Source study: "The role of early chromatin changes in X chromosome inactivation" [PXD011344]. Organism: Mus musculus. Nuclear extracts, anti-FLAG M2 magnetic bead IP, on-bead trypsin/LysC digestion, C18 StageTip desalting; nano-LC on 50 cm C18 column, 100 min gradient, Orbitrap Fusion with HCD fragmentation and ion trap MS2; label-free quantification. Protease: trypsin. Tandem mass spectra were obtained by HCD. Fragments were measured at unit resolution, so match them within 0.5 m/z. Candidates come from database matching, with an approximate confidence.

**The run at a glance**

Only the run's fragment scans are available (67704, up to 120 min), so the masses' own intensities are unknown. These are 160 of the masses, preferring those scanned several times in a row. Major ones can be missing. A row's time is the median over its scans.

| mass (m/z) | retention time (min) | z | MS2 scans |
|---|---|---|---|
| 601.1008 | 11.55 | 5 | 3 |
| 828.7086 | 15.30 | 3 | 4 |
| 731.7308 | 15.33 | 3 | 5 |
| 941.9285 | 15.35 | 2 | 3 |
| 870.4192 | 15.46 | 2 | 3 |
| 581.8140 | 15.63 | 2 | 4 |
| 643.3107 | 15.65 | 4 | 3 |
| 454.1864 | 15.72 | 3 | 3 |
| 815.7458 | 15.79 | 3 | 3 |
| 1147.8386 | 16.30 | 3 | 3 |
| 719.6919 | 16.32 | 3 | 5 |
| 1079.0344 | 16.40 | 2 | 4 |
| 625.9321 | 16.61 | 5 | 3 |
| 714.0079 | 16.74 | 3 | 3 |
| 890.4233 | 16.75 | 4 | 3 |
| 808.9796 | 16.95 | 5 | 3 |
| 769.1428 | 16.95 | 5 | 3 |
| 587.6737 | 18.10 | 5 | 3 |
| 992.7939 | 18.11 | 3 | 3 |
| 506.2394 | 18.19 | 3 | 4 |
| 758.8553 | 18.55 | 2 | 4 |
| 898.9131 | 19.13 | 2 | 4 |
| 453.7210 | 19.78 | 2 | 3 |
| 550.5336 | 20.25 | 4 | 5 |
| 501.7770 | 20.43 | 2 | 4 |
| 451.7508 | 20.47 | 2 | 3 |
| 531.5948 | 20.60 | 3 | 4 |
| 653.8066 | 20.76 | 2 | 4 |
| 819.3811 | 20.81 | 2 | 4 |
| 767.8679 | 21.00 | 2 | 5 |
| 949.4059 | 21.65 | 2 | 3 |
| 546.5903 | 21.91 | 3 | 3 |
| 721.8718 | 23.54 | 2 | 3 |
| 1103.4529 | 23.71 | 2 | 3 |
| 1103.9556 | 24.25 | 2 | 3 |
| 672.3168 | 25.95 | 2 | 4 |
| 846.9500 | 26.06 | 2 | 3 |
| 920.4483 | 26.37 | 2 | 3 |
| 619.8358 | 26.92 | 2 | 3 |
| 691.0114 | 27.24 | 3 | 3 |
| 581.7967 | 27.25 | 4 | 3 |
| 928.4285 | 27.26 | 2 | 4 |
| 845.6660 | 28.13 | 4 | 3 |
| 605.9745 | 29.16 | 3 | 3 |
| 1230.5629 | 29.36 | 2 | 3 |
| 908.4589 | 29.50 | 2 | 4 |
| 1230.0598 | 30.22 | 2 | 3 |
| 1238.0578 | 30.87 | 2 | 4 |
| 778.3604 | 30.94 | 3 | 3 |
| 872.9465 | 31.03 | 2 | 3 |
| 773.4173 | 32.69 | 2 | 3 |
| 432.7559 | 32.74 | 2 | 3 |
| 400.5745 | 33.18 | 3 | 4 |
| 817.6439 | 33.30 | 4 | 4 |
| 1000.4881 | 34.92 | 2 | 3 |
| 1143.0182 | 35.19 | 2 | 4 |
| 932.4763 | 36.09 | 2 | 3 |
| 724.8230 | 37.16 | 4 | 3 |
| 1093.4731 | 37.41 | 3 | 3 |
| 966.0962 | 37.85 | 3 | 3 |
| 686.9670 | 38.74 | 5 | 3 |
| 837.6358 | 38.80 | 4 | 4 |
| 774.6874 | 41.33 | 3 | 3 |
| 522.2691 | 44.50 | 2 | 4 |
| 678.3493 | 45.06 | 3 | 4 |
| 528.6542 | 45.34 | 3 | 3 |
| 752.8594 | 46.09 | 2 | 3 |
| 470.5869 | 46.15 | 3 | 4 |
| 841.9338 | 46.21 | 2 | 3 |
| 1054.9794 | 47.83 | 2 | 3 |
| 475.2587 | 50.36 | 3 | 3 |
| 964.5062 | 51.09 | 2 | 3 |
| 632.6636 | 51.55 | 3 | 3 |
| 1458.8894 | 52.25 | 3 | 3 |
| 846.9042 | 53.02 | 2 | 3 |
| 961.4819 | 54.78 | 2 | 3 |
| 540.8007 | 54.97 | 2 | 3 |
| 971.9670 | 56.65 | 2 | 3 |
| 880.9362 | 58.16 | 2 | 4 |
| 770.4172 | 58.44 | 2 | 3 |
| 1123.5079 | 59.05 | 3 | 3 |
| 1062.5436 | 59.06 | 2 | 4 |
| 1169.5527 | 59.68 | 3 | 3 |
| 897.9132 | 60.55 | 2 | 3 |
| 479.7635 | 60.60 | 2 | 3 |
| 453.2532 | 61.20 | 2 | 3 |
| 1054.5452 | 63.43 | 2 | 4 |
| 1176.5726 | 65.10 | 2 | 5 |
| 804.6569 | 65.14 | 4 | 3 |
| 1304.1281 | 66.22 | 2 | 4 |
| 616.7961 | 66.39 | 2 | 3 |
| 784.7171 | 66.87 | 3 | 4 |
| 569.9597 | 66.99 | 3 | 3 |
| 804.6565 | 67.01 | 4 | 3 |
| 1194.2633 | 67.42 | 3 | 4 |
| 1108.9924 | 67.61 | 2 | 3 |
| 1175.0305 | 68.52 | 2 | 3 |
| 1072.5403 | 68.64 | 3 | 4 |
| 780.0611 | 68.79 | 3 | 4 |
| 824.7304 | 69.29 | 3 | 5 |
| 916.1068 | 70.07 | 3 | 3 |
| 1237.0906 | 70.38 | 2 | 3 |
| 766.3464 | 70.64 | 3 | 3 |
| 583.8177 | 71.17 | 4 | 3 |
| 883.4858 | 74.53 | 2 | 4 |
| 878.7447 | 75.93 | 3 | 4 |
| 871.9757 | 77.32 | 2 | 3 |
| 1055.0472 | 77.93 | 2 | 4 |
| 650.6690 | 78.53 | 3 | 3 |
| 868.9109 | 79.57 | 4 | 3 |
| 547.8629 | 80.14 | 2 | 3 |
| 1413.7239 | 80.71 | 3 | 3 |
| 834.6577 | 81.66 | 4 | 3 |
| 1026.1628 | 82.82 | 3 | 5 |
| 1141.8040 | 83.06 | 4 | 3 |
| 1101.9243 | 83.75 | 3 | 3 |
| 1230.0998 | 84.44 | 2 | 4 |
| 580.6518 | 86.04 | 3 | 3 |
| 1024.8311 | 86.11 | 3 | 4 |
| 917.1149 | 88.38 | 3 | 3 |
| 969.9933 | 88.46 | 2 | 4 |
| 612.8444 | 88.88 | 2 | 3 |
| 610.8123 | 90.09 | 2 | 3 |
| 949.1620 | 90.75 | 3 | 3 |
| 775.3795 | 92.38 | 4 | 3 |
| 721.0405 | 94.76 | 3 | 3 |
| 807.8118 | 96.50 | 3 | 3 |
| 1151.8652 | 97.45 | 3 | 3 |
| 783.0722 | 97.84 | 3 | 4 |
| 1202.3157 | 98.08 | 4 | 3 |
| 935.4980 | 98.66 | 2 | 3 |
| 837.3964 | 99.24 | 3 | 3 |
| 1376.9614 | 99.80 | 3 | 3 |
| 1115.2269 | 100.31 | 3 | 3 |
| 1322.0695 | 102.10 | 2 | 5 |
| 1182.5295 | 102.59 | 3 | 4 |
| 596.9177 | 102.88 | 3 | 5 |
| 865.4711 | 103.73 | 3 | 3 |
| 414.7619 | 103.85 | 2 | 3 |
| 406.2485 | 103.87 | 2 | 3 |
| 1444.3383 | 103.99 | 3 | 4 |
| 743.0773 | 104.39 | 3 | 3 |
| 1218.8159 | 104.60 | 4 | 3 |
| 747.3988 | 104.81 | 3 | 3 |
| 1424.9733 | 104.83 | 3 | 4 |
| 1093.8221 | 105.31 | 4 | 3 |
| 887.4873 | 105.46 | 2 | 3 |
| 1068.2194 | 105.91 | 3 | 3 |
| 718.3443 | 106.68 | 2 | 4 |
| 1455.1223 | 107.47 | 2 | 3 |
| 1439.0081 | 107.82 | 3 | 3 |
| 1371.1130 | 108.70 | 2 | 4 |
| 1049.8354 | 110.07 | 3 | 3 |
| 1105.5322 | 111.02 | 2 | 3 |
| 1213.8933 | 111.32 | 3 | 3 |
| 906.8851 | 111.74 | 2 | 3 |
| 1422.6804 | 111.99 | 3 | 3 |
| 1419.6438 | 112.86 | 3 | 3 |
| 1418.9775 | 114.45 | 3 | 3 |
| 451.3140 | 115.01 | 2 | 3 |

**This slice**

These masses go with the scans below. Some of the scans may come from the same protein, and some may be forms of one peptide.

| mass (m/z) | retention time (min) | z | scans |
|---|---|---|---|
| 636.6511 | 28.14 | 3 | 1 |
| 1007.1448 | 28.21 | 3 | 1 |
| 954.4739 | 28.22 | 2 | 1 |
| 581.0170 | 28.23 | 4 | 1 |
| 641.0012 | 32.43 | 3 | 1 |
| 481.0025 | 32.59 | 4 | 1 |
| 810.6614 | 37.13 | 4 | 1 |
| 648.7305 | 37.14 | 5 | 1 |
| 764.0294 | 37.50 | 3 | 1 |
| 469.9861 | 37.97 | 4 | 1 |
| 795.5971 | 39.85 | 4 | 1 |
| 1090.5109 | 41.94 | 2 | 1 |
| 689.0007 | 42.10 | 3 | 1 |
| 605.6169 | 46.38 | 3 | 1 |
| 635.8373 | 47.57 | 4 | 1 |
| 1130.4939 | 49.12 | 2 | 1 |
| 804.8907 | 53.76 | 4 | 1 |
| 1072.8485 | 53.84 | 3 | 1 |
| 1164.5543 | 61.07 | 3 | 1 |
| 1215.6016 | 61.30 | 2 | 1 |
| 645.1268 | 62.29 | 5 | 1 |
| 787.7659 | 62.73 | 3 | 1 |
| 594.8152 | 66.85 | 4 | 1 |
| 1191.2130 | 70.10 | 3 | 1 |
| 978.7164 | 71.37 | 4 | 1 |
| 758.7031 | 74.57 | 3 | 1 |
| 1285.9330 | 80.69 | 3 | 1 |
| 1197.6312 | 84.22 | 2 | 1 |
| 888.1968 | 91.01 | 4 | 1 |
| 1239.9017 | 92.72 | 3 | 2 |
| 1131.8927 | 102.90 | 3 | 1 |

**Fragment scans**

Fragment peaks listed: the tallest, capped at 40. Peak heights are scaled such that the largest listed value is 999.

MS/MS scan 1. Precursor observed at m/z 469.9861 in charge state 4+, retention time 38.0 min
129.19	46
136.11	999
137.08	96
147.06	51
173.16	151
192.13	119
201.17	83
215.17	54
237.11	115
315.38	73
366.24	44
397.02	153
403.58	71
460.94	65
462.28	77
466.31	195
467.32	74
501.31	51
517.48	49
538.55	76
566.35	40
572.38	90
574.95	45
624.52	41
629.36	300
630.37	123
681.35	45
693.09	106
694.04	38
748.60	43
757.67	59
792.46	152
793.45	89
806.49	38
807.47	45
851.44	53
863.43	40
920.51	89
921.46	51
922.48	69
Proposed peptides: {"YTVEHVDLGAYYYRK": "99%"}
Protein: Signal-induced proliferation-associated 1-like protein 1 (Sipa1l1, Q8C0T5)
What each peak is: y1-H2O (129.19); Y immonium (136.11); y1 (147.06); a2 (237.11); y4(2+) (315.38); y5(2+) (397.02); y7(2+) (460.94); y3 (466.31); y3+i (467.32); y8(2+) (517.48); y9(2+) (574.95); y10(2+) (624.52); y4 (629.36); y11(2+) (693.09); y12(2+) (757.67); y5 (792.46); y5+i (793.45); y6 (863.43); y7 (920.51); y7+i (921.46)

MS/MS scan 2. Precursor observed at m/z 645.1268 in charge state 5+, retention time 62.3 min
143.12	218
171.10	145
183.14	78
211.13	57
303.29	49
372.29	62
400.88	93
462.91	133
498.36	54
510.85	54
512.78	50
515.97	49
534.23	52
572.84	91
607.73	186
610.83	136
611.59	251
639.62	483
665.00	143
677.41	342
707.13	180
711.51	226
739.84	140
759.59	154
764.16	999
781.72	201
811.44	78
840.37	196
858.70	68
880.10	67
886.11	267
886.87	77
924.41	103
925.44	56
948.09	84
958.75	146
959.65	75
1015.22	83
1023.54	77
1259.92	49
Proposed peptides: {"VAPLWHSSSEVLSLADRTLETEGHGMDRK": "99%"}
Protein: Signal-induced proliferation-associated 1-like protein 1 (Sipa1l1, Q8C0T5)
What each peak is: a2 (143.12); b2 (171.10); y2 (303.29); y6(2+) (372.29); y7(2+) (400.88); y9(2+) (515.97); y15(3+) (572.84); y17(3+) (639.62); y18(3+) (677.41); y22(3+) (811.44); y23(3+) (840.37); y15(2+) (858.70); y24(3+) or b25-H2O(3+) (886.11); y25(3+) (948.09); y17(2+) (958.75); y18(2+) (1015.22); y23(2+) (1259.92)

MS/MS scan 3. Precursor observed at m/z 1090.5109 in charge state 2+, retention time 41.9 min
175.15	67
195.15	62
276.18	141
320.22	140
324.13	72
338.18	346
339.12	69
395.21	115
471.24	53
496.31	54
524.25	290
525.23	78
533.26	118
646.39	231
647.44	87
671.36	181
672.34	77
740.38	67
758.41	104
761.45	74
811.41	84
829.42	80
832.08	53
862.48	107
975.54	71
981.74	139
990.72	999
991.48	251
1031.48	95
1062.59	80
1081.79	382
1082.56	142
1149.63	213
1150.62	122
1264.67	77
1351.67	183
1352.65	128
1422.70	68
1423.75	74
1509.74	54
Proposed peptides: {"SLHGEFSASDSSLTDIQETR": "99%"}
Protein: Signal-induced proliferation-associated 1-like protein 1 (Sipa1l1, Q8C0T5)
What each peak is: y1 (175.15); y2 (276.18); b3-H2O (320.22); b3 (338.18); b4 (395.21); a5 (496.31); b5 (524.25); b5+i (525.23); y4 (533.26); y5 (646.39); y5+i (647.44); b6 (671.36); b6+i (672.34); b7-H2O (740.38); b7 (758.41); y6 (761.45); b8-H2O (811.41); b8 (829.42); y7 (862.48); y8 (975.54); y18-H2O(2+) (981.74); y18(2+) (990.72); b10 (1031.48); y9 (1062.59); prec-H2O(2+) (1081.79); y10 (1149.63); y10+i (1150.62); y11 (1264.67); y12 (1351.67); y12+i (1352.65); y13 (1422.70); y13+i (1423.75); y14 (1509.74)

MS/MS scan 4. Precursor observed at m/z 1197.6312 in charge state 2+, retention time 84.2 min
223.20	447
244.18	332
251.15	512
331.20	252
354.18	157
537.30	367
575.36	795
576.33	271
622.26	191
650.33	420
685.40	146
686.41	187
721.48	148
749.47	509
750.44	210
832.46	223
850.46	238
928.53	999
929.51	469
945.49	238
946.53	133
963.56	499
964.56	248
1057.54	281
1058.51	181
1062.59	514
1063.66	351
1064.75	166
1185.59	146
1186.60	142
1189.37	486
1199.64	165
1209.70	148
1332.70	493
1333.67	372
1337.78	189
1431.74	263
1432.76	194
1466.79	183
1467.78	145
Proposed peptides: {"HIGNDIVTIVFQEPGAQPFSPK": "99%"}
Protein: Signal-induced proliferation-associated 1-like protein 1 (Sipa1l1, Q8C0T5)
What each peak is: a2 (223.20); y2 (244.18); b2 (251.15); y3 (331.20); b5 (537.30); y5 (575.36); y5+i (576.33); a6 (622.26); b6 (650.33); y6-H2O (685.40); y6-NH3 (686.41); a7 (721.48); b7 (749.47); b7+i (750.44); b8-H2O (832.46); b8 (850.46); y9 (928.53); y9+i (929.51); b9-H2O (945.49); b9 (963.56); b9+i (964.56); y10 (1057.54); y10+i (1058.51); b10 (1062.59); b10+i (1063.66); y11 (1185.59); b11 (1209.70); y12 (1332.70); y12+i (1333.67); b12 (1337.78); y13 (1431.74); y13+i (1432.76); b13 (1466.79); b13+i (1467.78)

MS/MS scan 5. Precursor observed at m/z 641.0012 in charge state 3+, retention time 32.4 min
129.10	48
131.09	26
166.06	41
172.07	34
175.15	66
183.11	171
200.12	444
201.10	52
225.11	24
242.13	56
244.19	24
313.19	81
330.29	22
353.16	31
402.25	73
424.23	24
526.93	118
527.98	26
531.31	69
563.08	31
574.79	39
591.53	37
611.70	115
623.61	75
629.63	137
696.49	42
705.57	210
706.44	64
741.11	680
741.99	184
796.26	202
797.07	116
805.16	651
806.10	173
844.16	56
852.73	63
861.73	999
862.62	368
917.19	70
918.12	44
Proposed peptides: {"AQLQAEVEHLREDNLR": "99%"}
Protein: Signal-induced proliferation-associated 1-like protein 1 (Sipa1l1, Q8C0T5)
What each peak is: a2 (172.07); y1 (175.15); b2-NH3 (183.11); b2 (200.12); b3 (313.19); y3 (402.25); b4-NH3 (424.23); y8(2+) (526.93); y9(2+) (591.53); y15-H2O(3+) or y15-NH3(3+) (611.70); b11-H2O(2+) (629.63); y11-H2O(2+) (696.49); y11(2+) (705.57); y12(2+) (741.11); y13-H2O(2+) or y13-NH3(2+) (796.26); y13(2+) (805.16); y14(2+) (861.73)

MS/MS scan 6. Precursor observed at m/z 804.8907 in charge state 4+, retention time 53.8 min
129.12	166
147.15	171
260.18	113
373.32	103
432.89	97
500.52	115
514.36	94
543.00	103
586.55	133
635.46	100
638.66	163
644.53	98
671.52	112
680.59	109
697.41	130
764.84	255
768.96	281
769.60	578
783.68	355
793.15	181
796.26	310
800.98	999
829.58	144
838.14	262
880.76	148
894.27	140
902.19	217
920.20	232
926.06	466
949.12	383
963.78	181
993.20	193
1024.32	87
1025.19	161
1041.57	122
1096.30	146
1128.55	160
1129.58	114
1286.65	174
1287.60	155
Proposed peptides: {"SGPSLHREYGSTSSIDKQGTSGDSFFDLLK": "99%"}
Protein: Signal-induced proliferation-associated 1-like protein 1 (Sipa1l1, Q8C0T5)
What each peak is: y1-H2O (129.12); y1 (147.15); y2 (260.18); y3 (373.32); b8(2+) (432.89); b9(2+) (514.36); b10(2+) (543.00); b11(2+) (586.55); y5 (635.46); b13(2+) (680.59); b20(3+) (697.41); b23(3+) (783.68); y15(2+) (829.58); b16(2+) (838.14); b17(2+) (902.19); y25(3+) (926.06); b27(3+) (949.12); y26(3+) (963.78); y28(3+) (1025.19); y9 (1041.57); y10 (1128.55); y10+i (1129.58); y12 (1286.65); y12+i (1287.60)

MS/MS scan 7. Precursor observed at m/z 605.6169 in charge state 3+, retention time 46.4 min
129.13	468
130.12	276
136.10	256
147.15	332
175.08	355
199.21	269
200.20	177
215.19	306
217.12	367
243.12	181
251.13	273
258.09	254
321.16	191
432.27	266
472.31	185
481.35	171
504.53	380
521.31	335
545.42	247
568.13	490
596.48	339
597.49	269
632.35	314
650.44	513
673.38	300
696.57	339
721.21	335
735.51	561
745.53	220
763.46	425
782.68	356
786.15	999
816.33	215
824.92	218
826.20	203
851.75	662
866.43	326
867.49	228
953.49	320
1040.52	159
Proposed peptides: {"SSQEIETSSCLESLSSK": "99%"}
Protein: Signal-induced proliferation-associated 1-like protein 1 (Sipa1l1, Q8C0T5)
What each peak is: y1-H2O (129.13); y1 (147.15); b2 (175.08); y3 (321.16); b4 (432.27); y5 (521.31); b5 (545.42); y6 (650.44); y7-H2O (745.53); y7 (763.46); y8 (866.43); y8+i (867.49); y9 (953.49); y10 (1040.52)

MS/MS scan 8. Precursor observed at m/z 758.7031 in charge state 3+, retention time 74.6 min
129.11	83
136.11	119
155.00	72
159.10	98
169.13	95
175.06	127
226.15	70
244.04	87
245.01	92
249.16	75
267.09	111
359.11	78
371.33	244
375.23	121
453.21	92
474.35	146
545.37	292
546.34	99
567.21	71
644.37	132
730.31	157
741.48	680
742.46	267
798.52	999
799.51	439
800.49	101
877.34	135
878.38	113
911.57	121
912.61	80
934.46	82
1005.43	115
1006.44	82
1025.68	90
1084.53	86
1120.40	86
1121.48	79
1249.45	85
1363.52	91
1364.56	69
Proposed peptides: {"EHWNYFGADENLGPVAVSIR": "99%"}
Protein: Signal-induced proliferation-associated 1-like protein 1 (Sipa1l1, Q8C0T5)
What each peak is: Y immonium (136.11); W immonium (159.10); y1 (175.06); b2-H2O (249.16); b2 (267.09); y7(2+) (371.33); y3 (375.23); b3 (453.21); y4 (474.35); y5 (545.37); y5+i (546.34); b4 (567.21); y6 (644.37); b5 (730.31); y7 (741.48); y7+i (742.46); y8 (798.52); y8+i (799.51); b6 (877.34); y9 (911.57); y9+i (912.61); b7 (934.46); b8 (1005.43); b8+i (1006.44); y10 (1025.68); b9 (1120.40); b10 (1249.45); b11 (1363.52); b11+i (1364.56)

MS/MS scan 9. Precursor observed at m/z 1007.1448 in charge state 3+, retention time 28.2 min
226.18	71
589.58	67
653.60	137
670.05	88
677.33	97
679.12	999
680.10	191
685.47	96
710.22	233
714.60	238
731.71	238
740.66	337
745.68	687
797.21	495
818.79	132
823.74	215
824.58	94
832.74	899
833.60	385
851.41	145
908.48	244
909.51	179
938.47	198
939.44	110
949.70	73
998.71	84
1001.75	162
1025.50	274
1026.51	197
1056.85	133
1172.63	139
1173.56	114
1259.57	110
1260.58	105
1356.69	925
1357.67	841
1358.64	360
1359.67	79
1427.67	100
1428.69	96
Proposed peptides: {"SSPKEELHPTASSQLAPSFSSSSSSSSGPR": "90%"}
Protein: Signal-induced proliferation-associated 1-like protein 1 (Sipa1l1, Q8C0T5)
What each peak is: b11(2+) (589.58); y7 (677.33); y14(2+) (679.12); y15(2+) (714.60); b14(2+) (740.66); b15(2+) (797.21); b16-H2O(2+) (823.74); b16(2+) (832.74); y9 (851.41); b8 (908.48); b8+i (909.51); y10 (938.47); y10+i (939.44); y11 (1025.50); y11+i (1026.51); y22(2+) (1056.85); y13 (1259.57); y13+i (1260.58); y14 (1356.69); y14+i (1357.67); y15 (1427.67); y15+i (1428.69)

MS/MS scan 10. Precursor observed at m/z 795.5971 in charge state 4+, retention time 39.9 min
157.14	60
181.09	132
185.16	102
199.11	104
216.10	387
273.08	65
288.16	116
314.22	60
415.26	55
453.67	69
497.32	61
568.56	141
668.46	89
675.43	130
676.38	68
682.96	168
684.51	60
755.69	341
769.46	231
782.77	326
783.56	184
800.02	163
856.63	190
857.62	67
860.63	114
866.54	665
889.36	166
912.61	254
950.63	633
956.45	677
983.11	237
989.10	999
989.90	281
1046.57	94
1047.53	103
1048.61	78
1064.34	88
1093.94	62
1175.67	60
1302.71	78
Proposed peptides: {"SQGGSS[Phospho]PLSRENSTFSINDAASHTSTMSSR": "70%", "SQGGSSPLS[Phospho]RENSTFSINDAASHTSTMSSR": "10%", "SQGGS[Phospho]SPLSRENSTFSINDAASHTSTMSSR": "10%"}
Positional isomers that this scan does not fully resolve.
Protein: Signal-induced proliferation-associated 1-like protein 1 (Sipa1l1, Q8C0T5)
What each peak is for the first candidate: y1-H2O (157.14); b2-NH3 (199.11); b2 (216.10); b3 (273.08); y8(2+) (453.67); y9(2+) (497.32); y11(2+) (568.56); y6 (668.46); b13-H2O(2+) (675.43); y13(2+) (682.96); b13(2+) (684.51); y7 (769.46); y15(2+) (782.77); y16(2+) (856.63); y24(3+) (866.54); y8-NH3 or y25-H3PO4(3+) (889.36); y18(2+) (950.63); b18-H2O(2+) or y28-H3PO4(3+) (956.45); y28(3+) (989.10); y10-H2O (1046.57); y10-NH3 (1047.53); y10-NH3+i (1048.61); y10 (1064.34); b21(2+) (1093.94)

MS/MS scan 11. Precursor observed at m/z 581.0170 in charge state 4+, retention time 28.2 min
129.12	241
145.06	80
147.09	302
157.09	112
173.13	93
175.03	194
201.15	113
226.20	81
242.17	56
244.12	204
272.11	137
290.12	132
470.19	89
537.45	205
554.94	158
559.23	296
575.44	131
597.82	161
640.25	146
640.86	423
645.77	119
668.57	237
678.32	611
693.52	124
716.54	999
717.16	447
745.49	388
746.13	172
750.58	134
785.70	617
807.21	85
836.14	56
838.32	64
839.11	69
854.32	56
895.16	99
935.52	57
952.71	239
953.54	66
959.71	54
Proposed peptides: {"SSDLEDNRSEDSVRPWTCPK": "99%"}
Protein: Signal-induced proliferation-associated 1-like protein 1 (Sipa1l1, Q8C0T5)
What each peak is: y1-H2O (129.12); y1 (147.09); b2-H2O (157.09); b2 (175.03); y2-H2O (226.20); y2 (244.12); b3-H2O (272.11); b3 (290.12); y9(2+) (537.45); b12(2+) (668.57); y17(3+) (678.32); b18(3+) (693.52); y18(3+) (716.54); y19(3+) (745.49); y14(2+) (838.32); y16(2+) (959.71)

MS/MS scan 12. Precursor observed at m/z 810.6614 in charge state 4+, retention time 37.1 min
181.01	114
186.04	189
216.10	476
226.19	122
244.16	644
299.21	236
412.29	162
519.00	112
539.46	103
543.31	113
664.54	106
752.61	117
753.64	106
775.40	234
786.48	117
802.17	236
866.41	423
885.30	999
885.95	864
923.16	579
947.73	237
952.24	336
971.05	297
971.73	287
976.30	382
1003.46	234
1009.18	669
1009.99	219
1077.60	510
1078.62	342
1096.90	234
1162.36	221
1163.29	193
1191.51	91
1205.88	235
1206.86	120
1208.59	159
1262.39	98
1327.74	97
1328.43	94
Proposed peptides: {"SQNGSLGSSVMAAVGPPRSEGPHHITSTPGVPK": "90%"}
Protein: Signal-induced proliferation-associated 1-like protein 1 (Sipa1l1, Q8C0T5)
What each peak is: b2 (216.10); y2-H2O (226.19); y2 (244.16); y10(2+) (519.00); y13(2+) (664.54); y23(3+) or b24-H2O(3+) (775.40); y8 (786.48); y26(3+) (866.41); y27(3+) (885.30); y28(3+) (923.16); y18(2+) or b29(3+) (947.73); y29(3+) (952.24); y30(3+) (971.05); y19(2+) (976.30); y31(3+) (1009.18); y22(2+) (1096.90); y23(2+) or b24-H2O(2+) (1162.36); y13 (1327.74)

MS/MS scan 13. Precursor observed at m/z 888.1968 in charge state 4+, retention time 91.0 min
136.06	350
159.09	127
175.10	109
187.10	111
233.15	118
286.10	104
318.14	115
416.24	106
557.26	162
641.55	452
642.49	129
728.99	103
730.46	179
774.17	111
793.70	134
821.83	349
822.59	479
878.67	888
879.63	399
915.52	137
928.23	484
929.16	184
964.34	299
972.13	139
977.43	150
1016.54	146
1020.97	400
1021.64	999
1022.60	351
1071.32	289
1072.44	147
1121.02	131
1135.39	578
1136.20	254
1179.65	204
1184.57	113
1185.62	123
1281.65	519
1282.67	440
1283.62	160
Proposed peptides: {"RNGLGQLGFHVNYEGIVADVEPYGYAWQAGLR": "99%"}
Protein: Signal-induced proliferation-associated 1-like protein 1 (Sipa1l1, Q8C0T5)
What each peak is: Y immonium (136.06); W immonium (159.09); y1 (175.10); y4 (416.24); y11(2+) (641.55); b13(2+) (728.99); y6 (730.46); b14(2+) (793.70); b15(2+) (821.83); b16(2+) (878.67); a9 (915.52); b17(2+) (928.23); y8 (964.34); b19(2+) (1020.97); y9 (1021.64); y9+i (1022.60); b21(2+) (1135.39); b11 (1179.65); y10 (1184.57); y11 (1281.65); y11+i (1282.67)

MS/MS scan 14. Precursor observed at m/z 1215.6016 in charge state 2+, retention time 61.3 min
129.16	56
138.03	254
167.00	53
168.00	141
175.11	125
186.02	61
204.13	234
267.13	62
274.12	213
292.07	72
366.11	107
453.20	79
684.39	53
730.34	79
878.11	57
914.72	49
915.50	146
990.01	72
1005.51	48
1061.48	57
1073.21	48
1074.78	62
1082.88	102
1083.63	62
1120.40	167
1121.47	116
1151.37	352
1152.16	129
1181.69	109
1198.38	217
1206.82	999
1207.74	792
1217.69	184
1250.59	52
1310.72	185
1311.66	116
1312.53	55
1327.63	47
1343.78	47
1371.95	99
Compared with scan 8, this peptide measures about 156.10 Da heavier. Recurring here: scan 8's b2, b3, b5, b8, b9 and y1. Shifted by that mass: that scan's y10 to 1181.69 (y11 here).
Proposed peptides: {"EHWNYFGADENLGPVAVSIRR": "90%"}
Protein: Signal-induced proliferation-associated 1-like protein 1 (Sipa1l1, Q8C0T5)
What each peak is: y1 (175.11); b2 (267.13); b3 (453.20); y6-NH3 (684.39); b5 (730.34); y18(2+) (990.01); b8 (1005.51); y19(2+) (1082.88); b9 (1120.40); b9+i (1121.47); y20(2+) (1151.37); y11 (1181.69); prec-H2O(2+) (1206.82); y12 (1310.72); y12+i (1311.66)

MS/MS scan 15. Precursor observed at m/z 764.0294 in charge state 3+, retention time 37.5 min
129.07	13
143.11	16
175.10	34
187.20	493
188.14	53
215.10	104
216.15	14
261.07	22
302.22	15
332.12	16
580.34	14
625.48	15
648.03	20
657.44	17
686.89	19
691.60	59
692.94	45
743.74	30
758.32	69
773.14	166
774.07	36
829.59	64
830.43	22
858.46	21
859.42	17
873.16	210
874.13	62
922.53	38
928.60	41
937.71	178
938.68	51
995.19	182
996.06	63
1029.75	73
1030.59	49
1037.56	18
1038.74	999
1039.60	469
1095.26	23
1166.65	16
Proposed peptides: {"TLSDESIYSSQREHFFTSR": "99%"}
Protein: Signal-induced proliferation-associated 1-like protein 1 (Sipa1l1, Q8C0T5)
What each peak is: y1 (175.10); a2 (187.20); b2 (215.10); b3 (302.22); y11(2+) (691.60); y17(3+) (692.94); prec-H2O(3+) (758.32); y12(2+) (773.14); y13(2+) (829.59); y14(2+) (873.16); y15-H2O(2+) (928.60); y15(2+) (937.71); y16(2+) (995.19); y17(2+) (1038.74); y18(2+) (1095.26)

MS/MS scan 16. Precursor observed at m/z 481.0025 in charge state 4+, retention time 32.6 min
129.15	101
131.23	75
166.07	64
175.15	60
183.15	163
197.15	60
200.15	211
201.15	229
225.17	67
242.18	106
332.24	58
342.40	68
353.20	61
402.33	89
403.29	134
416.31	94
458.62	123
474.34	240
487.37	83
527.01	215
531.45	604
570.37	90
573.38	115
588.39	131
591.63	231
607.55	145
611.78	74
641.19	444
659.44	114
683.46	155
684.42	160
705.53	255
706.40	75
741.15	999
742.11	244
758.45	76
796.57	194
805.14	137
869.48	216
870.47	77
The same neutral mass as scan 5, at another charge and at about the same time. Recurring here: that scan's b2, y1, y3, y8(2+), y9(2+), y11(2+), y12(2+) and y13(2+).
Proposed peptides: {"AQLQAEVEHLREDNLR": "99%"}
Protein: Signal-induced proliferation-associated 1-like protein 1 (Sipa1l1, Q8C0T5)
What each peak is: y1 (175.15); b2-NH3 (183.15); b2 (200.15); y3 (402.33); y7(2+) (458.62); y8(2+) (527.01); y9(2+) (591.63); y10(2+) or b6 (641.19); y11(2+) (705.53); y12(2+) (741.15); y13(2+) (805.14); b8 (869.48); b8+i (870.47)

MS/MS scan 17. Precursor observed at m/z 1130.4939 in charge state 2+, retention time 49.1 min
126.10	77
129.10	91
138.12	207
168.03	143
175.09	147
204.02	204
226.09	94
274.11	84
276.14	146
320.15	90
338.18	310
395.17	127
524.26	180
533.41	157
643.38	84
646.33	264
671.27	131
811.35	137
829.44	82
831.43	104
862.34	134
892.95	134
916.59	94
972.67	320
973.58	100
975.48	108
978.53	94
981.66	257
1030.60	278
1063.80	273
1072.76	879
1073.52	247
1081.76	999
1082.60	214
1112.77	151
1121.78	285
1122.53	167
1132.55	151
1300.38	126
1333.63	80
Proposed peptides: {"SLHGEFSASDSS[Phospho]LTDIQETR": "35%", "SLHGEFSAS[Phospho]DSSLTDIQETR": "30%", "SLHGEFSASDS[Phospho]SLTDIQETR": "25%"}
Positional isomers that this scan does not fully resolve.
Protein: Signal-induced proliferation-associated 1-like protein 1 (Sipa1l1, Q8C0T5)
What each peak is for the first candidate: y1 (175.09); y2 (276.14); b3-H2O (320.15); b3 (338.18); b4 (395.17); b5 (524.26); y4 (533.41); a6 or b12(2+) (643.38); y5 (646.33); b6 (671.27); b8-H2O (811.35); b8 (829.44); y7 (862.34); b9 (916.59); y8 (975.48); y18-H3PO4(2+) (981.66); y18(2+) (1030.60); prec-H3PO4(2+) (1081.76); prec-H2O(2+) (1121.78); y12-H3PO4 (1333.63)

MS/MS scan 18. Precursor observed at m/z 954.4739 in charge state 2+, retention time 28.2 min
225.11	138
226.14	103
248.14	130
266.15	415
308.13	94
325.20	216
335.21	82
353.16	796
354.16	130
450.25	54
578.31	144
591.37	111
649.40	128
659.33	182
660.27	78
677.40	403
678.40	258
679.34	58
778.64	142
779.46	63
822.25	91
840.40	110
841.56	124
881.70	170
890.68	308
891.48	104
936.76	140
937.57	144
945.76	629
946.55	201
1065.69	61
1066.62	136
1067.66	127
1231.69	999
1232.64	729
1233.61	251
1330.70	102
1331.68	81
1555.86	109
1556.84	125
Proposed peptides: {"GAHSPQVPSQLQSPMTSR": "90%"}
Protein: Signal-induced proliferation-associated 1-like protein 1 (Sipa1l1, Q8C0T5)
What each peak is: b3-H2O (248.14); b3 (266.15); a4 (325.20); b4-H2O (335.21); b4 (353.16); b4+i (354.16); b5 (450.25); b6 (578.31); y5 (591.37); a7 (649.40); b7-H2O (659.33); b7 (677.40); y6 (678.40); y6+i (679.34); y14(2+) (778.64); y15(2+) (822.25); y16-H2O(2+) (881.70); y16(2+) (890.68); prec-H2O(2+) (945.76); y11 (1231.69); y11+i (1232.64); y12 (1330.70); y12+i (1331.68); y14 (1555.86); y14+i (1556.84)

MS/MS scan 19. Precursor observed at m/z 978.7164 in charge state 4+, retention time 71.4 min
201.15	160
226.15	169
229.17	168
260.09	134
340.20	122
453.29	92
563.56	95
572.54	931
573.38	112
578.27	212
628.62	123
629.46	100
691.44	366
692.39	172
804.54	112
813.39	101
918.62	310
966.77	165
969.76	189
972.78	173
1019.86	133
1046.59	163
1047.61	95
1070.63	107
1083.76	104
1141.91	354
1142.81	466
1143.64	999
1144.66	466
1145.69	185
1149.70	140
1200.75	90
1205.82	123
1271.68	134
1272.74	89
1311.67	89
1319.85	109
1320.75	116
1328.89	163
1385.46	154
Proposed peptides: {"EVMQATATSGFTSGMEDKHSSDASSLLPQNILSQTSR": "90%"}
Protein: WW domain-containing adapter protein with coiled-coil (Wac, Q924H7)
What each peak is: a2 (201.15); b2 (229.17); y10(2+) (572.54); y5 (578.27); y6 (691.44); y6+i (692.39); y7 (804.54); y8 (918.62); y9 (1046.59); y9+i (1047.61); y21(2+) (1142.81); y10 (1143.64); y10+i (1144.66); b22(2+) (1149.70); b13 (1311.67); b26-H2O(2+) (1319.85); b26(2+) (1328.89); b27(2+) (1385.46)

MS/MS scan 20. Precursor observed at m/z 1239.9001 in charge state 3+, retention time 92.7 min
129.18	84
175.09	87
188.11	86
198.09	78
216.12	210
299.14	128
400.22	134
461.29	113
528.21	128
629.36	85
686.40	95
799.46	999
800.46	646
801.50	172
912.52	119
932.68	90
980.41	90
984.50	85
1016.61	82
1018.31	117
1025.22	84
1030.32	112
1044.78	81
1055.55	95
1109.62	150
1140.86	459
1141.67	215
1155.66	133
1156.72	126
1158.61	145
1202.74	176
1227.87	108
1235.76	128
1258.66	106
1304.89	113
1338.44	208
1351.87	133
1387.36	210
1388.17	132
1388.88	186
Proposed peptides: {"NTTTGASAAAVASLVSGPLSHSASFSSPMGS[Phospho]TEDLNSK": "45%", "NTTTGASAAAVASLVSGPLSHSASFSSPMGST[Phospho]EDLNSK": "25%", "NTTTGASAAAVASLVSGPLSHSASFSSPMGSTEDLNS[Phospho]K": "10%"}
Positional isomers that this scan does not fully resolve.
Protein: Signal-induced proliferation-associated 1-like protein 1 (Sipa1l1, Q8C0T5), if the peptide is right
What each peak is for the first candidate: y1-H2O (129.18); a2 (188.11); b2-H2O (198.09); b2 (216.12); b3-H2O (299.14); b4-H2O (400.22); y4 (461.29); b6-H2O (528.21); b8-H2O (686.40); y18-H3PO4(2+) or y9-H3PO4 (932.68); b12 (1016.61); y19(2+) (1025.22); y9 (1030.32); y22-H3PO4(2+) (1109.62); y22(2+) (1158.61); y11 (1258.66); y27-H3PO4(2+) (1338.44); y26(2+) (1351.87); y27(2+) (1387.36)

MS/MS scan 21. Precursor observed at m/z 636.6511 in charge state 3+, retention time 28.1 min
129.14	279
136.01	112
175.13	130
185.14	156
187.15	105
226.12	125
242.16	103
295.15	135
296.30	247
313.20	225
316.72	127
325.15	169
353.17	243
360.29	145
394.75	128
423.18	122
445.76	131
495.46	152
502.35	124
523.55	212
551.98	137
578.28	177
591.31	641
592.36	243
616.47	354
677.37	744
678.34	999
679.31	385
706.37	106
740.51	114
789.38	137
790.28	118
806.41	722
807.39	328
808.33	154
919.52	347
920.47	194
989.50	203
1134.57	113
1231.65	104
The same neutral mass as scan 18, at another charge and at about the same time. Shared peaks include scan 18's b4, b6, b7, y5, y6 and y11.
Proposed peptides: {"GAHSPQVPSQLQSPMTSR": "99%"}
Protein: Signal-induced proliferation-associated 1-like protein 1 (Sipa1l1, Q8C0T5)
What each peak is: b2 (129.14); y1 (175.13); y5(2+) (296.30); a4 (325.15); b4 (353.17); b10(2+) (495.46); b11(2+) (551.98); b6 (578.28); y5 (591.31); y5+i (592.36); y11(2+) (616.47); b7 (677.37); y6 (678.34); y6+i (679.31); y7-NH3 (789.38); y7 (806.41); y7+i (807.39); y8 (919.52); y8+i (920.47); b10 (989.50); y10 (1134.57); y11 (1231.65)

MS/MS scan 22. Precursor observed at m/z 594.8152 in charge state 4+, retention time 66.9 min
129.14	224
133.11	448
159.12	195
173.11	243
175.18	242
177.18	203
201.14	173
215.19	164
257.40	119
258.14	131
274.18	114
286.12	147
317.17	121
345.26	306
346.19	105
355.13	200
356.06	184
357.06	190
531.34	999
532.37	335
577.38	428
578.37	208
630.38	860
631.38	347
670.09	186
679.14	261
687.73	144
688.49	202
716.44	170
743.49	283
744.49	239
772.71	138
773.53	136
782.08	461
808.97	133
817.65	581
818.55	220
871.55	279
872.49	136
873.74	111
Proposed peptides: {"EKSKPYPGAELSSMGAIVWAVR": "99%"}
Protein: Signal-induced proliferation-associated 1-like protein 1 (Sipa1l1, Q8C0T5)
What each peak is: W immonium (159.12); b3(2+) or y3(2+) (173.11); y1 (175.18); b2 (258.14); y2 (274.18); a3 (317.17); y3 or b3 (345.26); y4 (531.34); y4+i (532.37); y5 (630.38); y5+i (631.38); b6-NH3 (716.44); y6 (743.49); b15(2+) (782.08); b16(2+) (817.65); y8 (871.55); y8+i (872.49)

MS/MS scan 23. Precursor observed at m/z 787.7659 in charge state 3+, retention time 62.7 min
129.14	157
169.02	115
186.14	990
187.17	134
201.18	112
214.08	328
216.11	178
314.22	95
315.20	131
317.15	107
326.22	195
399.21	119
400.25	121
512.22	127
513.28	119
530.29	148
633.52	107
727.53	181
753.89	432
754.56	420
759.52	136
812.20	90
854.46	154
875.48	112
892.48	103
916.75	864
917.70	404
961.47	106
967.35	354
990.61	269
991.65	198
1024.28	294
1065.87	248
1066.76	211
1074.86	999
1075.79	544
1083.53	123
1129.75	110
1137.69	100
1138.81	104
Proposed peptides: {"NVTNTPIDPSGKFPFISLASKK": "90%"}
Protein: Signal-induced proliferation-associated 1-like protein 1 (Sipa1l1, Q8C0T5)
What each peak is: y1-H2O (129.14); a2 (186.14); b2 (214.08); b6(2+) (314.22); b3 (315.20); y6(2+) (317.15); b5-H2O (512.22); b5 (530.29); y6 or y11(2+) (633.52); y14(2+) (753.89); y8-H2O (875.48); y17(2+) (916.75); y18(2+) (967.35); y9 (990.61); y9+i (991.65); y19(2+) (1024.28); y20(2+) (1074.86); y10 (1137.69)

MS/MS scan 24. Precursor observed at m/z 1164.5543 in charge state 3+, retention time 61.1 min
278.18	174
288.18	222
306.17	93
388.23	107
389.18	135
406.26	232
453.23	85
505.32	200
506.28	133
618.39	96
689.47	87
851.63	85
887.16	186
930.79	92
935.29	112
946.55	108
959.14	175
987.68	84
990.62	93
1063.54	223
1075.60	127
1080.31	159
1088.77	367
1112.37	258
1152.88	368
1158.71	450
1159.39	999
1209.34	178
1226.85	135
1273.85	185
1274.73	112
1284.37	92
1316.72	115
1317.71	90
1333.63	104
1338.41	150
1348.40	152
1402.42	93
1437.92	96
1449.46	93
Proposed peptides: {"ASFFAASDENHRPLSAASNSDQLEEQALVQMK": "99%"}
Protein: Signal-induced proliferation-associated 1-like protein 1 (Sipa1l1, Q8C0T5)
What each peak is: y2 (278.18); b3-H2O (288.18); b3 (306.17); y3-H2O (388.23); y3-NH3 (389.18); y3 (406.26); b4 (453.23); y4 (505.32); y5 (618.39); y6 (689.47); b16(2+) (851.63); b17(2+) or y16-H2O(2+) (887.16); b18(2+) (930.79); b26(3+) (935.29); y8 (946.55); b27(3+) (959.14); b19(2+) (987.68); y9 (1075.60); y20(2+) (1080.31); b21(2+) (1088.77); b22(2+) (1152.88); b23(2+) (1209.34); y22(2+) (1226.85); b24(2+) (1273.85); y11 (1316.72); y11+i (1317.71); b12 (1333.63); b25(2+) (1338.41); y24(2+) (1348.40); b26(2+) (1402.42); b27(2+) (1437.92); y26(2+) (1449.46)

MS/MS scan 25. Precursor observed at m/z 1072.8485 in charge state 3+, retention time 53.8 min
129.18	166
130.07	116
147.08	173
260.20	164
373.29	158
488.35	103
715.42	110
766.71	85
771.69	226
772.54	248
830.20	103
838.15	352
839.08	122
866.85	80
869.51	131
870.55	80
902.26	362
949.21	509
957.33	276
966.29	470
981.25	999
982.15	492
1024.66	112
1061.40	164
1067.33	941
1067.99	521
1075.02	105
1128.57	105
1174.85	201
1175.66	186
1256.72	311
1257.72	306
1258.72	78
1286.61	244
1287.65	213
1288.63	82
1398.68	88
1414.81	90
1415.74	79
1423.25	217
The same neutral mass as scan 6, at another charge and at about the same time. The peaks in common include scan 6's b16(2+), b17(2+), b27(3+), y1, y2, y3, y10 and y12.
Proposed peptides: {"SGPSLHREYGSTSSIDKQGTSGDSFFDLLK": "90%"}
Protein: Signal-induced proliferation-associated 1-like protein 1 (Sipa1l1, Q8C0T5)
What each peak is: y1-H2O (129.18); y1 (147.08); y2 (260.20); y3 (373.29); y4 (488.35); b16(2+) (838.15); y7 (869.51); y7+i (870.55); b17(2+) (902.26); b27(3+) (949.21); b18(2+) (966.29); y10 (1128.57); b23(2+) (1174.85); y12 (1286.61); y12+i (1287.65); y13 (1414.81); y13+i (1415.74)

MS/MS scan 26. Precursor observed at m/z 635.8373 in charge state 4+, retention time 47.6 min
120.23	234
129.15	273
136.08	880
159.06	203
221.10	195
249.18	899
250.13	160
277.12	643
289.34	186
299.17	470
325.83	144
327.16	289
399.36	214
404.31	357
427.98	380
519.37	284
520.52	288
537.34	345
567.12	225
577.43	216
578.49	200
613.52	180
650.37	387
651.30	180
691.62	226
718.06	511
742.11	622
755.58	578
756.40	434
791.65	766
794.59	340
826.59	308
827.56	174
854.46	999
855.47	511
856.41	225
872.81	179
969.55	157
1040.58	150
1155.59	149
Proposed peptides: {"YLIGWKKPEGTINSVGFMDTRK": "99%"}
Protein: Signal-induced proliferation-associated 1-like protein 1 (Sipa1l1, Q8C0T5)
What each peak is: F immonium (120.23); y1-H2O (129.15); Y immonium (136.08); W immonium (159.06); a2 (249.18); b2 (277.12); y5(2+) (325.83); y6(2+) (399.36); y3 (404.31); y7(2+) (427.98); y4 (519.37); y5 (650.37); y5+i (651.30); y19(3+) (718.06); b13-H2O(2+) (742.11); y20(3+) (755.58); b14(2+) (794.59); y15(2+) (826.59); y7 (854.46); y7+i (855.47); b16(2+) (872.81); b8-NH3 (969.55); y9 (1040.58); b10-NH3 (1155.59)

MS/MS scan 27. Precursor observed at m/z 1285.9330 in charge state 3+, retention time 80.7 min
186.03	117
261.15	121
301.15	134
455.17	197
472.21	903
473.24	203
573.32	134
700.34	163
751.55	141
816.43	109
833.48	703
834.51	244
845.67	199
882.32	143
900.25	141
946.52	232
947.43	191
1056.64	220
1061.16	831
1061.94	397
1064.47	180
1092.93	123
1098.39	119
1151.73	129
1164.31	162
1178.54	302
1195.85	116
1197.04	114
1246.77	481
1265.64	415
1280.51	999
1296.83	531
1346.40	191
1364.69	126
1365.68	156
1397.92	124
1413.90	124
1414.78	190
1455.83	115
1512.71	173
Proposed peptides: {"TDSTGTHSLYTTYKDYEIMFHVSTMLPYTPNNK": "90%"}
Protein: Signal-induced proliferation-associated 1-like protein 1 (Sipa1l1, Q8C0T5)
What each peak is: y2 (261.15); y4-NH3 (455.17); y4 (472.21); y4+i (473.24); y5 (573.32); b7 (700.34); y13(2+) (751.55); y7-NH3 (816.43); y7 (833.48); y7+i (834.51); b9-H2O (882.32); b9 (900.25); y8 (946.52); y18(2+) or y27-H2O(3+) (1092.93); b11 (1164.31); y10 (1178.54); b21(2+) (1246.77); y11 or b12 (1265.64); y12 (1364.69); b25(2+) (1455.83)

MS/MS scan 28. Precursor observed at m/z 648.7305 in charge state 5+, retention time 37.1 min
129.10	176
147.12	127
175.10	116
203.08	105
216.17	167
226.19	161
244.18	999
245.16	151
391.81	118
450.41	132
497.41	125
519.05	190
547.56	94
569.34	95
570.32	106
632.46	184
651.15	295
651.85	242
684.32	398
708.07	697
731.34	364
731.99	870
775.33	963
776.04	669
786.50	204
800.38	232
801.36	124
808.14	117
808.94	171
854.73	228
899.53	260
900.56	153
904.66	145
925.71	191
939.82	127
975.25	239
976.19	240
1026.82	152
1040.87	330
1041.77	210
Same neutral mass as scan 12, in a different charge state and at about the same time. Shared peaks include that scan's b2, y2, y8, y10(2+) and y19(2+).
Proposed peptides: {"SQNGSLGSSVMAAVGPPRSEGPHHITSTPGVPK": "90%"}
Protein: Signal-induced proliferation-associated 1-like protein 1 (Sipa1l1, Q8C0T5)
What each peak is: y1-H2O (129.10); y1 (147.12); b2 (216.17); y2-H2O (226.19); y2 (244.18); y9(2+) (450.41); y5 (497.41); y10(2+) (519.05); b6-H2O (569.34); b6-NH3 (570.32); y19(3+) (651.15); y20(3+) (684.32); y21(3+) (708.07); b8 (731.34); y23(3+) (775.33); y8 (786.50); b9-H2O (800.38); y24(3+) (808.14); y9 (899.53); y9+i (900.56); y19(2+) (976.19)

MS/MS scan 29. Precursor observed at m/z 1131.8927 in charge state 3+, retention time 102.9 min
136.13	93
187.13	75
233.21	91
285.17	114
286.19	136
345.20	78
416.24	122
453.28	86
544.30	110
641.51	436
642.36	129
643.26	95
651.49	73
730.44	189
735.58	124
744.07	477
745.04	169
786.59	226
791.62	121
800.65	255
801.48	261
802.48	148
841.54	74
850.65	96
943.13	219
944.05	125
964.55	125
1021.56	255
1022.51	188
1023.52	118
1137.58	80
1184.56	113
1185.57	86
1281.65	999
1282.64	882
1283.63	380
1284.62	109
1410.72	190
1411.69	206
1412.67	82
Against scan 13, this peptide measures about 156.10 Da lighter. Recurring here: that scan's y4, y6, y8, y9, y10, y11 and y11(2+). Shifted by that mass, divided by the ion's charge: that scan's b15(2+) to 744.07 (b14(2+) here), b16(2+) to 800.65 (b15(2+) here), b19(2+) to 943.13 (b18(2+) here).
Proposed peptides: {"NGLGQLGFHVNYEGIVADVEPYGYAWQAGLR": "99%"}
Protein: Signal-induced proliferation-associated 1-like protein 1 (Sipa1l1, Q8C0T5)
What each peak is: Y immonium (136.13); b3 (285.17); y3 (345.20); y4 (416.24); b5-NH3 (453.28); y5 (544.30); y11(2+) (641.51); y6 (730.44); b14(2+) (744.07); b15-H2O(2+) (791.62); b15(2+) (800.65); y7 (801.48); y7+i (802.48); b18(2+) (943.13); y8 (964.55); y9 (1021.56); y9+i (1022.51); b11 (1137.58); y10 (1184.56); y10+i (1185.57); y11 (1281.65); y11+i (1282.64); y12 (1410.72); b13-H2O (1411.69)

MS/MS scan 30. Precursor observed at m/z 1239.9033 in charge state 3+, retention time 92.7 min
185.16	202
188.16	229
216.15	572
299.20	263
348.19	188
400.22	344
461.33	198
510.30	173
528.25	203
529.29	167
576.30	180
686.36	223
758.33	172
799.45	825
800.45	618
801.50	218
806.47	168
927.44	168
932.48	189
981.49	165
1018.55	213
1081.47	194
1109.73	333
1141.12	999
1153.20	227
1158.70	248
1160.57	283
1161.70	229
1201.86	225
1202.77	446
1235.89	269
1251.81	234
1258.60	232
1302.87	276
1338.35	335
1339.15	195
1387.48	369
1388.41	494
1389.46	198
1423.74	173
Proposed peptides: {"NTTTGASAAAVASLVSGPLSHSASFSSPMGS[Phospho]TEDLNSK": "65%", "NTTTGASAAAVASLVSGPLSHSASFSS[Phospho]PMGSTEDLNSK": "10%"}
Positional isomers that this scan does not fully resolve.
Protein: Signal-induced proliferation-associated 1-like protein 1 (Sipa1l1, Q8C0T5), if the peptide is right
What each peak is for the first candidate: a2 (188.16); b2 (216.15); b3-H2O (299.20); y3 (348.19); b4-H2O (400.22); y4 (461.33); b6-H2O (528.25); y5 (576.30); b8-H2O (686.36); b9-NH3 (758.33); y7 (806.47); b11-H2O (927.44); y9-H3PO4 or y18-H3PO4(2+) (932.48); y18(2+) (981.49); y20(2+) or y21-H3PO4(2+) (1081.47); y22-H3PO4(2+) (1109.73); y23-H3PO4(2+) (1153.20); y22(2+) (1158.70); y11-H3PO4 (1160.57); y24(2+) (1251.81); y11 (1258.60); y26-H3PO4(2+) (1302.87); y27-H3PO4(2+) (1338.35); y27(2+) (1387.48)

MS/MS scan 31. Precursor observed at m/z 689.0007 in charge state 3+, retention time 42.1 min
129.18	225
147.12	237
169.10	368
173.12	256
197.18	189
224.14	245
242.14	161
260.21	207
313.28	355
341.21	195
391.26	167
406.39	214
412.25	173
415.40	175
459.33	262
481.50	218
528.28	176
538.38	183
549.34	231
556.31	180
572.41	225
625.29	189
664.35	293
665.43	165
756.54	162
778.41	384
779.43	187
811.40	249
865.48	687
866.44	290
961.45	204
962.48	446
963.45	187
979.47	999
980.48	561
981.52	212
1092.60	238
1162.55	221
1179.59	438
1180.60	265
Proposed peptides: {"GSPVSQGSSVSLNSNDSAMLK": "99%"}
Protein: Signal-induced proliferation-associated 1-like protein 1 (Sipa1l1, Q8C0T5)
What each peak is: y1-H2O (129.18); y1 (147.12); b3-H2O (224.14); b3 (242.14); y2 (260.21); b4 (341.21); y3 (391.26); a6 (528.28); y5 (549.34); b6 (556.31); y6 (664.35); y6+i (665.43); y7 (778.41); y7+i (779.43); y8 (865.48); y8+i (866.44); y9-H2O or y19(2+) (961.45); y9-NH3 (962.48); y9-NH3+i (963.45); y9 (979.47); y9+i (980.48); y10 (1092.60); y11-NH3 (1162.55); y11 (1179.59); y11+i (1180.60)

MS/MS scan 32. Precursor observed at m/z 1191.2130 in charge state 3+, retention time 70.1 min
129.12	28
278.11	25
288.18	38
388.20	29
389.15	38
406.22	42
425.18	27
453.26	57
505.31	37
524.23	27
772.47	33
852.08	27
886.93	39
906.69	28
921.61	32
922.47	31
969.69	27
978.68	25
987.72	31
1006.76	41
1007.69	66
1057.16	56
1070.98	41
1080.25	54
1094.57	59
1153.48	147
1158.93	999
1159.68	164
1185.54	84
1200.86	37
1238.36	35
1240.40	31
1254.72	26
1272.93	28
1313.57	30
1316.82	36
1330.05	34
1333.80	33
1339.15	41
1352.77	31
Relative to scan 24, the neutral mass is about 79.98 Da heavier. Shared peaks include that scan's b4, y3, y4 and y11. Shifted by that mass, divided by the ion's charge: scan 24's b24(2+) to 1313.57.
Proposed peptides: {"ASFFAASDENHRPLSAAS[Phospho]NSDQLEEQALVQMK": "55%", "ASFFAASDENHRPLSAASNS[Phospho]DQLEEQALVQMK": "25%", "ASFFAASDENHRPLS[Phospho]AASNSDQLEEQALVQMK": "5%"}
Positional isomers that this scan does not fully resolve.
Protein: Signal-induced proliferation-associated 1-like protein 1 (Sipa1l1, Q8C0T5)
What each peak is for the first candidate: y1-H2O (129.12); b3-H2O (288.18); y3-H2O (388.20); y3-NH3 (389.15); y3 (406.22); b4 (453.26); y4 (505.31); b5 (524.23); b14(2+) (772.47); b18-H3PO4(2+) (921.61); b19-H3PO4(2+) (978.68); prec-H3PO4(3+) (1158.93); prec-H2O(3+) (1185.54); b24(2+) (1313.57); y11 (1316.82); y24-H3PO4(2+) (1339.15)

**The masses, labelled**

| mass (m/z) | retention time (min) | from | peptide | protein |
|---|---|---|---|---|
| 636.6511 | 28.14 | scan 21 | GAHSPQVPSQLQSPMTSR | Sipa1l1 |
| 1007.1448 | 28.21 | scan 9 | SSPKEELHPTASSQLAPSFSSSSSSSSGPR | Sipa1l1 |
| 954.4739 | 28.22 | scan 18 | GAHSPQVPSQLQSPMTSR | Sipa1l1 |
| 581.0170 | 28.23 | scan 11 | SSDLEDNRSEDSVRPWTCPK | Sipa1l1 |
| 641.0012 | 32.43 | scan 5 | AQLQAEVEHLREDNLR | Sipa1l1 |
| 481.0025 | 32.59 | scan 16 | AQLQAEVEHLREDNLR | Sipa1l1 |
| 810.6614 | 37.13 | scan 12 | SQNGSLGSSVMAAVGPPRSEGPHHITSTPGVPK | Sipa1l1 |
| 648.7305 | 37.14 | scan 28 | SQNGSLGSSVMAAVGPPRSEGPHHITSTPGVPK | Sipa1l1 |
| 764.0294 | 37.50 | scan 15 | TLSDESIYSSQREHFFTSR | Sipa1l1 |
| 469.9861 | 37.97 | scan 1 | YTVEHVDLGAYYYRK | Sipa1l1 |
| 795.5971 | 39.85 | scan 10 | SQGGSS[Phospho]PLSRENSTFSINDAASHTSTMSSR (site uncertain) | Sipa1l1 |
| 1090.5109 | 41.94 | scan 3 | SLHGEFSASDSSLTDIQETR | Sipa1l1 |
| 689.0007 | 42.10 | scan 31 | GSPVSQGSSVSLNSNDSAMLK | Sipa1l1 |
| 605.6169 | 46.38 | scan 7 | SSQEIETSSCLESLSSK | Sipa1l1 |
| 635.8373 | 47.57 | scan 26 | YLIGWKKPEGTINSVGFMDTRK | Sipa1l1 |
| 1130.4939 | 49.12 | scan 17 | SLHGEFSASDSS[Phospho]LTDIQETR (site uncertain) | Sipa1l1 |
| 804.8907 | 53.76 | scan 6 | SGPSLHREYGSTSSIDKQGTSGDSFFDLLK | Sipa1l1 |
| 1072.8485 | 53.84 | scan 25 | SGPSLHREYGSTSSIDKQGTSGDSFFDLLK | Sipa1l1 |
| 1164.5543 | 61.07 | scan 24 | ASFFAASDENHRPLSAASNSDQLEEQALVQMK | Sipa1l1 |
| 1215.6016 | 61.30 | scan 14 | EHWNYFGADENLGPVAVSIRR | Sipa1l1 |
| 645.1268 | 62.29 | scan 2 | VAPLWHSSSEVLSLADRTLETEGHGMDRK | Sipa1l1 |
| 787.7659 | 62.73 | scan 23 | NVTNTPIDPSGKFPFISLASKK | Sipa1l1 |
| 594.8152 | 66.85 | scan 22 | EKSKPYPGAELSSMGAIVWAVR | Sipa1l1 |
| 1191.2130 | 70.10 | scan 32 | ASFFAASDENHRPLSAAS[Phospho]NSDQLEEQALVQMK (site uncertain) | Sipa1l1 |
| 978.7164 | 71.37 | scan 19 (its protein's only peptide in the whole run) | EVMQATATSGFTSGMEDKHSSDASSLLPQNILSQTSR | Wac (rests on one peptide) |
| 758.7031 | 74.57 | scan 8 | EHWNYFGADENLGPVAVSIR | Sipa1l1 |
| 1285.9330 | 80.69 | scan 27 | TDSTGTHSLYTTYKDYEIMFHVSTMLPYTPNNK | Sipa1l1 |
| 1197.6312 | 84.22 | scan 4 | HIGNDIVTIVFQEPGAQPFSPK | Sipa1l1 |
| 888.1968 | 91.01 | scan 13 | RNGLGQLGFHVNYEGIVADVEPYGYAWQAGLR | Sipa1l1 |
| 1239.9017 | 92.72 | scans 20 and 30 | NTTTGASAAAVASLVSGPLSHSASFSSPMGS[Phospho]TEDLNSK (uncertain) | Sipa1l1, if the peptide is right |
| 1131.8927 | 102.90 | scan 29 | NGLGQLGFHVNYEGIVADVEPYGYAWQAGLR | Sipa1l1 |

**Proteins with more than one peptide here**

- Scans 1, 2, 3, 4, 5, 6, 7, 8, 9, 10, 11, 12, 13, 14, 15, 16, 17, 18, 21, 22, 23, 24, 25, 26, 27, 28, 29, 31 and 32: 23 peptides of Signal-induced proliferation-associated 1-like protein 1 (Sipa1l1, Q8C0T5). These scans cover residues 41-73, 96-133, 198-227, 310-329, 480-494, 500-520, 665-697, 705-726, 820-841, 843-864, 958-989, 1075-1092, 1338-1366, 1379-1408, 1421-1450, 1462-1483, 1562-1580, 1618-1637, 1673-1704 and 1741-1756 of its 1782 residues. Scans 20 and 30 may belong here too.